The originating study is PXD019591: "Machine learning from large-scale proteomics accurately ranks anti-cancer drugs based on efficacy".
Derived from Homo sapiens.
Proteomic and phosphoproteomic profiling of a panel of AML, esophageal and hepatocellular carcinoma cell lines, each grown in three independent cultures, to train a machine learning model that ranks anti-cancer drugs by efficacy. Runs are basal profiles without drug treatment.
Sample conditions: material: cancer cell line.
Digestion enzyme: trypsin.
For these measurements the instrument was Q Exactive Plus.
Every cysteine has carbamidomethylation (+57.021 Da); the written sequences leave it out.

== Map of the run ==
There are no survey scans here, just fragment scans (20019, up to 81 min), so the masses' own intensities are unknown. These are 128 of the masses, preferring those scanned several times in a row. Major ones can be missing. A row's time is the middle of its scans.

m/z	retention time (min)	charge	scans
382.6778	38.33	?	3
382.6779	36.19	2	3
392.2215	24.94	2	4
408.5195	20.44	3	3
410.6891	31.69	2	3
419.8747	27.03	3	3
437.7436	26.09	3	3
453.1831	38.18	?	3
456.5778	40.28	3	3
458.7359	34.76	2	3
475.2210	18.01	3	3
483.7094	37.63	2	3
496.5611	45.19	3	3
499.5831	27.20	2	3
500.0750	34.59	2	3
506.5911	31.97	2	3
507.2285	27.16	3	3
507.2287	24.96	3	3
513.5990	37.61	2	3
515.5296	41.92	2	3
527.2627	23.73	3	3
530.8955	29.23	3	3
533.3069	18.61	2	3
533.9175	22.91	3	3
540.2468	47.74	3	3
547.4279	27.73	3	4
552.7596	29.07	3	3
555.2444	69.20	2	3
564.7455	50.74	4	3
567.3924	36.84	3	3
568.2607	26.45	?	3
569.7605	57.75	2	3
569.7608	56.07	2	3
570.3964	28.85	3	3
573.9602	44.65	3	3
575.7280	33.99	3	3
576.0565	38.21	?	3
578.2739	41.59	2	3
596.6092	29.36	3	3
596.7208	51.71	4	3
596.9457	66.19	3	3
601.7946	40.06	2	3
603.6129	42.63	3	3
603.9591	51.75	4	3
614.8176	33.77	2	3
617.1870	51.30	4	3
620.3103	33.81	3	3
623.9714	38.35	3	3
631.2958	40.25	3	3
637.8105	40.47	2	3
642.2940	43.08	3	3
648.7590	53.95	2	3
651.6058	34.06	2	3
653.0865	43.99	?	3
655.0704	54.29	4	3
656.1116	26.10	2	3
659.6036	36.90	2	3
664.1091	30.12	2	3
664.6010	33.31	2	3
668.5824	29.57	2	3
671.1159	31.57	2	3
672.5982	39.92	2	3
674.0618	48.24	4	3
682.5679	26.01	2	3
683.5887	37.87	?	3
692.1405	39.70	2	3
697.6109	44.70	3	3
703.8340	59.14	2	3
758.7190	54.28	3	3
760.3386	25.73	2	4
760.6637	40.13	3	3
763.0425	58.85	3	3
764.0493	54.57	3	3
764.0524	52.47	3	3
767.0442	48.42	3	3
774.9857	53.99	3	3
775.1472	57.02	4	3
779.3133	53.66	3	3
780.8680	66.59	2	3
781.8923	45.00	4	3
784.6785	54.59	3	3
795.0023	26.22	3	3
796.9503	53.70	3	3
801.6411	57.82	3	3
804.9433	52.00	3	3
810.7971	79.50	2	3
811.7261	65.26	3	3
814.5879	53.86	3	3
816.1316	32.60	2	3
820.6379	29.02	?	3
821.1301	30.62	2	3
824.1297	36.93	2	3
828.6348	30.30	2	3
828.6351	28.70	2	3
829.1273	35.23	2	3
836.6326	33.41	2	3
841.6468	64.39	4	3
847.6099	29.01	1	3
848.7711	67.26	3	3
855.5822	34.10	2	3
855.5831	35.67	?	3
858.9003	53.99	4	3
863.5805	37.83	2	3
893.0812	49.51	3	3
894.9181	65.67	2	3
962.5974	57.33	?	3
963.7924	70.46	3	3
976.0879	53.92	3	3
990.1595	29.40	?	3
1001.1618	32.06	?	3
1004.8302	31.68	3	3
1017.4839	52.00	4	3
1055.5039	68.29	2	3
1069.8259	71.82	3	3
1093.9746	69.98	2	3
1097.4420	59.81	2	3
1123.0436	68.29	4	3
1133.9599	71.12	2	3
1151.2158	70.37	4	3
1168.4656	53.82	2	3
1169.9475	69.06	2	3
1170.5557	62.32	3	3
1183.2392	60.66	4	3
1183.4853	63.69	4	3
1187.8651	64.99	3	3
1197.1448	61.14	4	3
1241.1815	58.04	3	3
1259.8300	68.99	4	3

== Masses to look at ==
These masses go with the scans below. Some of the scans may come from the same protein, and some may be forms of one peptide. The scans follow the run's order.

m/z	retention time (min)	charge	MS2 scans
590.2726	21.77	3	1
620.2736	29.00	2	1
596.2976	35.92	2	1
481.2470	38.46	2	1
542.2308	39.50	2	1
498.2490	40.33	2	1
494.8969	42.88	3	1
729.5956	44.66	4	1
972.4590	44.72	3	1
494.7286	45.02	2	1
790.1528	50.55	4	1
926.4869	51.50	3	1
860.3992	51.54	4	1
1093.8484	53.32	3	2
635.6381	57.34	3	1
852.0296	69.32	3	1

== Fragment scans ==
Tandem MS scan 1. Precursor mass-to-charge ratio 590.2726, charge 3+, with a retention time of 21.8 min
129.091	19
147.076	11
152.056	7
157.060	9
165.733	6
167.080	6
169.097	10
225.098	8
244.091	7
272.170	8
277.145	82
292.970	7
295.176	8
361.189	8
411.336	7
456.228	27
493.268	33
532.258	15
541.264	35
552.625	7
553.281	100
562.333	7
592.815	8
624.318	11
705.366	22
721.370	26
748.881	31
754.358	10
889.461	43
Interpreted peaks:
mz,ion
553.28,y5
277.15,y5++
889.46,y9
748.88,y15-H3PO4++
456.23,y4
721.37,y7
705.37,y14-H3PO4++
147.08,a2
624.32,y6
169.10,int(PA)
754.36,y14++
157.06,b2-H2O
225.10,int(SH)
361.19,y7++
562.33,int(PKPAPA)
244.09,b3-H2O
Putative IDs:
  SSSPES[+79.9663]PKPAPAPGSHR (confidence 85%)

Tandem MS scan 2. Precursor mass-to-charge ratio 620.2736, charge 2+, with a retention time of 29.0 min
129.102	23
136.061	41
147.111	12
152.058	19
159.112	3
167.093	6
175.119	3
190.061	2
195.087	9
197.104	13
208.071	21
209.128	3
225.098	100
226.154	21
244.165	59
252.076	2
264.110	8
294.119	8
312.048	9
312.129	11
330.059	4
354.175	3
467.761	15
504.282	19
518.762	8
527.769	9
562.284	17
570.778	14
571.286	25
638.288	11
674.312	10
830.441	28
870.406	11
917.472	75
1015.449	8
Interpreted peaks:
mz,ion
225.10,b2
917.47,y9-H3PO4
244.17,y2
830.44,y8-H3PO4
571.29,parent-H3PO4++
129.10,y1-H2O
226.15,y2-H2O
504.28,y4
197.10,a2
147.11,y1
312.13,b3
638.29,b7-H3PO4
527.77,y10-H3PO4++
1015.45,y9
294.12,b3-H2O
Putative IDs:
  SHSGSIS[+79.9663]PYPK (confidence 75%)
  SHSGS[+79.9663]ISPYPK (confidence 20%)
Localization is not certain.

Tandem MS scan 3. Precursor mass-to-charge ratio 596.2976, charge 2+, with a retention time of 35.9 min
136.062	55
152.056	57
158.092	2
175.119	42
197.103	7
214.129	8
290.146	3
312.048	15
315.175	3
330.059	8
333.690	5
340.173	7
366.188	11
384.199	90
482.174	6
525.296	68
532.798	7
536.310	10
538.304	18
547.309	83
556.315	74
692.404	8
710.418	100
Interpreted peaks:
mz,ion
710.42,y6
384.20,b4-H3PO4
547.31,parent-H3PO4++
175.12,y1
536.31,int(PPLLD)
214.13,b2
692.40,y6-H2O
197.10,b2-NH3
482.17,b4
290.15,y2
315.18,b3
158.09,y1-NH3
Putative IDs:
  GRTS[+79.9663]PPLLDR (confidence 95%)

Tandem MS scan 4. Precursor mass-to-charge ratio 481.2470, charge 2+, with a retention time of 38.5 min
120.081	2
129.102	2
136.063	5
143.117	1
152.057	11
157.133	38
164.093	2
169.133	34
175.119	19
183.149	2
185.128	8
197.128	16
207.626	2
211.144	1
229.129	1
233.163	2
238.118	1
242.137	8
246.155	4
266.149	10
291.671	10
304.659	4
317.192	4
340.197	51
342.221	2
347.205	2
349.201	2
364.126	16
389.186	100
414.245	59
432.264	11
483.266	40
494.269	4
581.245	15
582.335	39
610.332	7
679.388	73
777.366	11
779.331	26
Interpreted peaks:
mz,ion
389.19,y7++
679.39,y7-H3PO4
414.25,y4
340.20,y7-H3PO4++
483.27,y5-H3PO4
582.34,y6-H3PO4
157.13,a2
169.13,int(PV-CO)
175.12,y1
364.13,int(PVS[+79.9663])
197.13,int(PV)
581.25,y5
777.37,y7
291.67,y6-H3PO4++
242.14,y5-H3PO4++
185.13,b2
317.19,y3
246.16,y2
183.15,int(LP-CO)
207.63,y4++
211.14,int(LP)
229.13,y2-NH3
Putative IDs:
  ALPVS[+79.9663]PAAR (confidence 99%)

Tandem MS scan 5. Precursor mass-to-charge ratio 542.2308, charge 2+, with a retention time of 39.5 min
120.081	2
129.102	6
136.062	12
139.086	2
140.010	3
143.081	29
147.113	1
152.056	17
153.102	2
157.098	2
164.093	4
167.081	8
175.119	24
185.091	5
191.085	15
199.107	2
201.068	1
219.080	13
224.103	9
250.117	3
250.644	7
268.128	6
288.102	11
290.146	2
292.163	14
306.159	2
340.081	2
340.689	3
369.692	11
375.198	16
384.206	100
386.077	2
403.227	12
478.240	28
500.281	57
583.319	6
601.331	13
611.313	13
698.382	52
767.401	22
Interpreted peaks:
mz,ion
384.21,y7-H3PO4++
500.28,y4
698.38,y6
175.12,y1
767.40,y7-H3PO4
191.09,a2
292.16,y5-H2O++
601.33,y5
219.08,b2
403.23,y3
288.10,b3-H3PO4
250.64,y4++
583.32,y5-H2O
340.69,y6-H2O++
386.08,b3
290.15,y2
199.11,int(PT)
201.07,b2-H2O
Putative IDs:
  SMS[+79.9663]PTPLDR (confidence 99%)

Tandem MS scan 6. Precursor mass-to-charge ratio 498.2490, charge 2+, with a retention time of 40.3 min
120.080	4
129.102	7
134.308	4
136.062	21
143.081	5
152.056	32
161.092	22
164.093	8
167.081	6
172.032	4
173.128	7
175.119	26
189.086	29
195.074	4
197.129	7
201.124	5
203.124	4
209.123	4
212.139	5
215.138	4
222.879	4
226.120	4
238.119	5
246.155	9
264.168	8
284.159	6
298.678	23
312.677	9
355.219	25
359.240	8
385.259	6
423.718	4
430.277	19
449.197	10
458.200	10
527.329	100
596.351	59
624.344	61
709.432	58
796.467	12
Interpreted peaks:
mz,ion
527.33,y5
596.35,y6-H3PO4
709.43,y7-H3PO4
189.09,b2
175.12,y1
355.22,y7-H3PO4++
298.68,y6-H3PO4++
161.09,a2
430.28,y4
796.47,y8-H3PO4
246.16,y2
264.17,y5++
359.24,y3
173.13,int(SI-CO)
284.16,b3-H2O
201.12,int(SI)
Putative IDs:
  TSIS[+79.9663]PALAR (confidence 99%)

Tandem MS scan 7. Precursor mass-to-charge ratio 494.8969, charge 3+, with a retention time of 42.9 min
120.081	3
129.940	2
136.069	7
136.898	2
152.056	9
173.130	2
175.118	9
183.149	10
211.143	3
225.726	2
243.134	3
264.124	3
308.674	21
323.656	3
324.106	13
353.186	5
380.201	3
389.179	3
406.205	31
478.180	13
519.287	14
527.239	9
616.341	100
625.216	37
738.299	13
Interpreted peaks:
mz,ion
616.34,y6
625.22,b5
406.21,y4
308.67,y6++
519.29,y5
738.30,b6
324.11,b2
478.18,b4
183.15,int(PL-CO)
527.24,b5-H3PO4
175.12,y1
389.18,y4-NH3
264.12,b5-H3PO4++
380.20,b4-H3PO4
211.14,int(PL)
243.13,int(LE)
Putative IDs:
  RS[+79.9663]PGM[+15.9949]LEPLGSSR (confidence 99%)

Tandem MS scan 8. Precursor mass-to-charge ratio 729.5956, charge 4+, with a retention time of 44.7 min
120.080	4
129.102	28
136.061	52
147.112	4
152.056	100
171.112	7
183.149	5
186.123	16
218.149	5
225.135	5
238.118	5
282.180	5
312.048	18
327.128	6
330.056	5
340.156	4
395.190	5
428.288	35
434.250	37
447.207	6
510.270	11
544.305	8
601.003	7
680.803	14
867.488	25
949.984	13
Interpreted peaks:
mz,ion
434.25,y8++
428.29,y4
129.10,y1-H2O
867.49,y8
171.11,a2
327.13,int(PND)
218.15,y2
282.18,int(PIA)
395.19,int(PAEP)
147.11,y1
Putative IDs:
  TPEKLDNT[+79.9663]PASPPRS[+79.9663]PAEPNDIPIAK (confidence 15%)
  TPEKLDNT[+79.9663]PAS[+79.9663]PPRSPAEPNDIPIAK (confidence 15%)
  TPEKLDNTPAS[+79.9663]PPRS[+79.9663]PAEPNDIPIAK (confidence 10%)
  T[+79.9663]PEKLDNTPAS[+79.9663]PPRSPAEPNDIPIAK (confidence 10%)
Localization is not certain.

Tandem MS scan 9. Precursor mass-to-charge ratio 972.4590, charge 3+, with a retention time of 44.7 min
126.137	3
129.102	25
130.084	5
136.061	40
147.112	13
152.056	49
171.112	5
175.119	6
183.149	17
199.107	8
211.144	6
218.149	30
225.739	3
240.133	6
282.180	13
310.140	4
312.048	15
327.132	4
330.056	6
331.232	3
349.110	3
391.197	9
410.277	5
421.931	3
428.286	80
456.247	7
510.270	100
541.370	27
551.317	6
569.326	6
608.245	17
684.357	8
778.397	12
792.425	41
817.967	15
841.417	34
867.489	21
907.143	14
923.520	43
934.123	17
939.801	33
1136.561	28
Interpreted peaks:
mz,ion
428.29,y4
792.43,y15-H3PO4++
841.42,y15++
939.80,parent-H3PO4+++
218.15,y2
1136.56,b11-H3PO4
541.37,y5
129.10,y1-H2O
867.49,y8
183.15,int(IP-CO)
282.18,int(PIA)
147.11,y1
684.36,b6
199.11,b2
456.25,b4
551.32,b5-H2O
569.33,b5
211.14,int(IP)
171.11,a2
410.28,y4-H2O
130.08,y1-NH3
310.14,b3-H2O
327.13,int(PND)
331.23,y3
Putative IDs:
  TPEKLDNTPAS[+79.9663]PPRS[+79.9663]PAEPNDIPIAK (confidence 50%)
  TPEKLDNT[+79.9663]PASPPRS[+79.9663]PAEPNDIPIAK (confidence 40%)
Localization is not certain.

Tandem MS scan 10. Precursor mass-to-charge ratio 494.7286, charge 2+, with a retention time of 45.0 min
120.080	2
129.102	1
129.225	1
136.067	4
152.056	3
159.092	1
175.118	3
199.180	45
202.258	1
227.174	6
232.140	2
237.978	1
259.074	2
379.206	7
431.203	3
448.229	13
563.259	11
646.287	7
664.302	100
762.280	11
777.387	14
Interpreted peaks:
mz,ion
664.30,y6-H3PO4
199.18,a2
777.39,y7-H3PO4
448.23,y4-H3PO4
762.28,y6
563.26,y5-H3PO4
379.21,y3
227.17,b2
175.12,y1
120.08,F immonium
232.14,y2
Putative IDs:
  IITDS[+79.9663]FGR (confidence 98%)

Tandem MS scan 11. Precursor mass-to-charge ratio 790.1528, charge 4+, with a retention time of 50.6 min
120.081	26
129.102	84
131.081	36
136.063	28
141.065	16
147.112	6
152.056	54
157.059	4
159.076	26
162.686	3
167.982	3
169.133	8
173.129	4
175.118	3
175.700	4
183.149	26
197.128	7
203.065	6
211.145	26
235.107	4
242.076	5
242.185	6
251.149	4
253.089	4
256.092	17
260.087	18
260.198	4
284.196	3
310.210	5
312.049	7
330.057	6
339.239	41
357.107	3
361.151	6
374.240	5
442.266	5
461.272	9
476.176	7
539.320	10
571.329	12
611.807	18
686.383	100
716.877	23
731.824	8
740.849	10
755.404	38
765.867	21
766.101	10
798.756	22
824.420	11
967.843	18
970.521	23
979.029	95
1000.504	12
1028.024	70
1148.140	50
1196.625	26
Interpreted peaks:
mz,ion
686.38,y7
979.03,b19-H2O++
129.10,y1-H2O
1028.02,y19++
1148.14,y22-H3PO4++
339.24,int(PLK)
755.40,y8-H3PO4
131.08,a2
159.08,b2
211.15,int(LP)
183.15,int(LP-CO)
120.08,F immonium
716.88,y14-H3PO4++
970.52,y10-H3PO4
765.87,y14++
260.09,int(SDG)
611.81,y12-H3PO4++
256.09,b3-H2O
141.07,b2-H2O
1000.50,y28+++
571.33,y6-H2O
824.42,y16-H3PO4++
461.27,y4
169.13,int(PV-CO)
197.13,int(PV)
147.11,y1
203.07,int(SD)
242.19,y2-H2O
310.21,int(PVI)
374.24,y3
242.08,int(SDG-H2O)
251.15,int(IH)
235.11,int(SF)
260.20,y2
Putative IDs:
  ASDGSFSLPLKPVISQPIHDSKS[+79.9663]PGASNLK (confidence 90%)

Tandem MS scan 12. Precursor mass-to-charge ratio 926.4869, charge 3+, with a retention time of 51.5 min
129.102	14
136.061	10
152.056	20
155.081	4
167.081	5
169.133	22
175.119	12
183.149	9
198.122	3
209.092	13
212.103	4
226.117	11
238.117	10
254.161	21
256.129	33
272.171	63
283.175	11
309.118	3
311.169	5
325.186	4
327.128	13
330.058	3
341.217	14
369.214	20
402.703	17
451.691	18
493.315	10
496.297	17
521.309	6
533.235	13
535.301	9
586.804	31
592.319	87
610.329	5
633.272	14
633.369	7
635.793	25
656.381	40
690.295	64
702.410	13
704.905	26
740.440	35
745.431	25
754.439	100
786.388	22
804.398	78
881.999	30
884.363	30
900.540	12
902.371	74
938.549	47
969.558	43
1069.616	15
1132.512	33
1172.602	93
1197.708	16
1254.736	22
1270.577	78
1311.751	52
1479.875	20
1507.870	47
Interpreted peaks:
mz,ion
754.44,b15++
1172.60,y12-H3PO4
592.32,y6-H3PO4
1270.58,y12
804.40,y8-H3PO4
902.37,y8
690.30,y6
272.17,y2
1311.75,b13
938.55,b19++
1507.87,b15
969.56,b9-H2O
656.38,b13++
256.13,int(PSA)
586.80,y12-H3PO4++
884.36,y8-H2O
882.00,b18++
704.91,b14++
745.43,b15-H2O++
635.79,y12++
1254.74,b12
254.16,y2-H2O
369.21,int(PSAL)
1479.88,a15
451.69,y8++
496.30,b4
402.70,y8-H3PO4++
1197.71,b11
633.27,y5
900.54,b8
175.12,y1
226.12,b2-NH3
238.12,int(PSA-H2O)
535.30,y5-H3PO4
521.31,int(PLGGPV)
311.17,int(GGPV)
325.19,int(PLGG)
212.10,int(GGP)
155.08,int(GP)
Putative IDs:
  NKPRPPPLSPLGGPVPSALPN[+0.9840]GPPS[+79.9663]PR (confidence 90%)

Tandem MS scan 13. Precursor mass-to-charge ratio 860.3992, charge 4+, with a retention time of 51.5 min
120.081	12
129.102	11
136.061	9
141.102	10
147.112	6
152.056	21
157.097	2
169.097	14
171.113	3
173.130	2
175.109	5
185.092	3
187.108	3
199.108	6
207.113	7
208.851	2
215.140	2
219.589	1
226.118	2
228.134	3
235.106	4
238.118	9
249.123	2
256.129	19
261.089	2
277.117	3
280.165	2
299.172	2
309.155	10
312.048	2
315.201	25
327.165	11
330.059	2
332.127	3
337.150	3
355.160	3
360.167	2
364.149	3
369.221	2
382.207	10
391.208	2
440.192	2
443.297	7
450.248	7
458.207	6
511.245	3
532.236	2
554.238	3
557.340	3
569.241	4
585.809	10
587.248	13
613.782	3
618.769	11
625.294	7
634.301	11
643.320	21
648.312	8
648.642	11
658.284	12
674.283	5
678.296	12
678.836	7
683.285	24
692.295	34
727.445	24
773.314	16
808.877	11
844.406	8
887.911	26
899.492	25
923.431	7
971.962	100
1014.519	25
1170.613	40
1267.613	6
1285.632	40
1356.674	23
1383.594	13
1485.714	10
Interpreted peaks:
mz,ion
971.96,y20++
1285.63,y13
1170.61,y12
692.30,b13++
887.91,y18++
315.20,y3
899.49,y9
1014.52,y10
727.45,y7
683.29,b13-H2O++
1356.67,y14
643.32,y13++
256.13,int(SPA)
169.10,int(PA)
1383.59,b13
587.25,int(PASAME)
120.08,F immonium
618.77,b12-H2O++
648.64,y20+++ isotope
129.10,y1-H2O
808.88,y16++
327.17,int(PASA)
585.81,y12++
141.10,int(PA-CO)
1485.71,y15
238.12,int(SPA-H2O)
844.41,y17++
648.31,y20+++
443.30,y4
923.43,y19++
450.25,y9++
678.84,y14++
207.11,int(SF-CO)
199.11,b2
1267.61,y13-H2O
147.11,y1
458.21,int(PASAM)
235.11,int(SF)
277.12,int(FE)
554.24,b11++
332.13,int(AME)
355.16,b4-H3PO4
557.34,y5
171.11,a2
185.09,int(SP)
364.15,int(SFE)
228.13,int(LN)
532.24,int(PASFE)
261.09,int(ME)
249.12,int(FE-CO)
157.10,int(GV)
Putative IDs:
  TPS[+79.9663]SPSKSPASFEIPASAMEAN[+0.9840]GVDGDGLNKPAK (confidence 90%)

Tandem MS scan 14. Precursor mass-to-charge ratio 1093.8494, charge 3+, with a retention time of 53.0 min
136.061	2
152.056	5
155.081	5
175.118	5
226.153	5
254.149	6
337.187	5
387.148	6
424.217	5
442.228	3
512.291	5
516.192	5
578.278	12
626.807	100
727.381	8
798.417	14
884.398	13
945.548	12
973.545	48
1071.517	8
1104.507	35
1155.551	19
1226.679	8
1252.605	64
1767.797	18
Interpreted peaks:
mz,ion
626.81,y11++
1252.61,y11
973.55,b9-H3PO4
1155.55,y10
1767.80,y16
798.42,y7
884.40,y16++
578.28,y10++
727.38,y6
1071.52,b9
1226.68,b12-H3PO4
387.15,int(PSSD)
254.15,int(PGV)
155.08,int(PG)
175.12,y1
512.29,y4
516.19,int(PSSDE)
442.23,int(PGVTS)
Putative IDs:
  T[+79.9663]PPRDLPTIPGVTSPSSDEPPMEASQSHLR (confidence 75%)
  TPPRDLPT[+79.9663]IPGVTSPSSDEPPMEASQSHLR (confidence 10%)
Localization is not certain.

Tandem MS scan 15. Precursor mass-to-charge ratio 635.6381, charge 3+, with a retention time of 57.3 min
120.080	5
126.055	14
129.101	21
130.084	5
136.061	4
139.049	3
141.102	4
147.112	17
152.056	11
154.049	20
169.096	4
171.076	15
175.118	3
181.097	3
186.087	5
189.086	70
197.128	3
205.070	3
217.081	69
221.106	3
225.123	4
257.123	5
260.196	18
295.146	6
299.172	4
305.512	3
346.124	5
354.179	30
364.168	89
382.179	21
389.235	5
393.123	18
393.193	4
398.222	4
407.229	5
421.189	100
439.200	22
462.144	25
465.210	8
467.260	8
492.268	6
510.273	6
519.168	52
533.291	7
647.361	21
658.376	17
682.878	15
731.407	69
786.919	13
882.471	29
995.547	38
Interpreted peaks:
mz,ion
189.09,a2
731.41,y14-H3PO4++
217.08,b2
995.55,y9-H3PO4
354.18,int(PAGQ)
882.47,y8-H3PO4
129.10,y1-H2O
647.36,y12-H3PO4++
260.20,y2
658.38,y6-H3PO4
147.11,y1
682.88,y13-H3PO4++
467.26,int(PAGQI)
257.12,int(AGQ)
186.09,int(GQ)
346.12,b3
389.24,y3
130.08,y1-NH3
169.10,int(PA)
141.10,int(PA-CO)
299.17,int(GQI)
398.22,y7-H3PO4++
Putative IDs:
  SEEPAGQILSHLS[+79.9663]SELK (confidence 60%)
  SEEPAGQILSHLSS[+79.9663]ELK (confidence 35%)
Localization is not certain.

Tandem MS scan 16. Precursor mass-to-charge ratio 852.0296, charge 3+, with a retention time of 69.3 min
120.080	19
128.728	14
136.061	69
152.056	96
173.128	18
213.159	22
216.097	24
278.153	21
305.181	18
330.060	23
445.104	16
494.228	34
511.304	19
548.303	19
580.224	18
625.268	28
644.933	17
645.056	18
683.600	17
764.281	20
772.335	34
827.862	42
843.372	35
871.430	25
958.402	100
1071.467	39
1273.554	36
Interpreted peaks:
mz,ion
958.40,y8
827.86,y15-H3PO4++
1273.55,y11
843.37,y7
772.34,y6
494.23,y4
625.27,y5
216.10,int(SQ)
213.16,int(VL)
278.15,y2
120.08,F immonium
Putative IDs:
  ASSQVLSES[+79.9663]PSQDSLDAFMSEMK (confidence 65%)
  ASS[+79.9663]QVLSESPSQDSLDAFMSEMK (confidence 10%)
  ASSQVLS[+79.9663]ESPSQDSLDAFMSEMK (confidence 5%)
  AS[+79.9663]SQVLSESPSQDSLDAFMSEMK (confidence 5%)
Localization is not certain.

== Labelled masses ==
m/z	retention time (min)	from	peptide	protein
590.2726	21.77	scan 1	SSSPES[+79.9663]PKPAPAPGSHR	SRRM2
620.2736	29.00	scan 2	SHSGSIS[+79.9663]PYPK (site uncertain)	SRRM2
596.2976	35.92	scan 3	GRTS[+79.9663]PPLLDR	SRRM2
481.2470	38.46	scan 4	ALPVS[+79.9663]PAAR	SLC4A1AP
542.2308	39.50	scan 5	SMS[+79.9663]PTPLDR	SRRM2
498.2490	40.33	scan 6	TSIS[+79.9663]PALAR	TNIK
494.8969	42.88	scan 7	RS[+79.9663]PGM[+15.9949]LEPLGSSR	SRRM2
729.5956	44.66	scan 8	TPEKLDNT[+79.9663]PASPPRS[+79.9663]PAEPNDIPIAK (only a guess)	TACC2, if the peptide is right
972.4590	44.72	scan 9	TPEKLDNTPAS[+79.9663]PPRS[+79.9663]PAEPNDIPIAK (site uncertain)	TACC2
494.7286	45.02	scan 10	IITDS[+79.9663]FGR	CCM2 (or a close relative)
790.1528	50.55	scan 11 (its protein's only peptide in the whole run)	ASDGSFSLPLKPVISQPIHDSKS[+79.9663]PGASNLK	NFKB2 (rests on one peptide)
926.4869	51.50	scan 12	NKPRPPPLSPLGGPVPSALPN[+0.9840]GPPS[+79.9663]PR	TRIP10
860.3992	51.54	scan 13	TPS[+79.9663]SPSKSPASFEIPASAMEAN[+0.9840]GVDGDGLNKPAK	TACC2
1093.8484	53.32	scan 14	T[+79.9663]PPRDLPTIPGVTSPSSDEPPMEASQSHLR (site uncertain)	EIF4EBP1
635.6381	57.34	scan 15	SEEPAGQILSHLS[+79.9663]SELK (site uncertain)	SRRM2
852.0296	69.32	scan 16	ASSQVLSES[+79.9663]PSQDSLDAFMSEMK (site uncertain)	SLC4A1AP

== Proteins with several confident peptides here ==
- Scans 1, 2, 3, 5, 7 and 15: 6 peptides of Serine/arginine repetitive matrix protein 2 (SRRM2, Q9UQ35). These scans cover residues 435-451, 988-998, 1245-1261, 2121-2129, 2131-2143 and 2395-2404 of its 2752 residues.
- Scans 4 and 16: 2 peptides of Kanadaptin (SLC4A1AP, Q9BWU0). These scans cover residues 24-32 and 468-490 of its 742 residues.
- Scans 9 and 13: 2 peptides of Transforming acidic coiled-coil-containing protein 2 (TACC2, O95359). These scans cover residues 2307-2332 and 2387-2420 of its 2948 residues. Scan 8 may belong here too.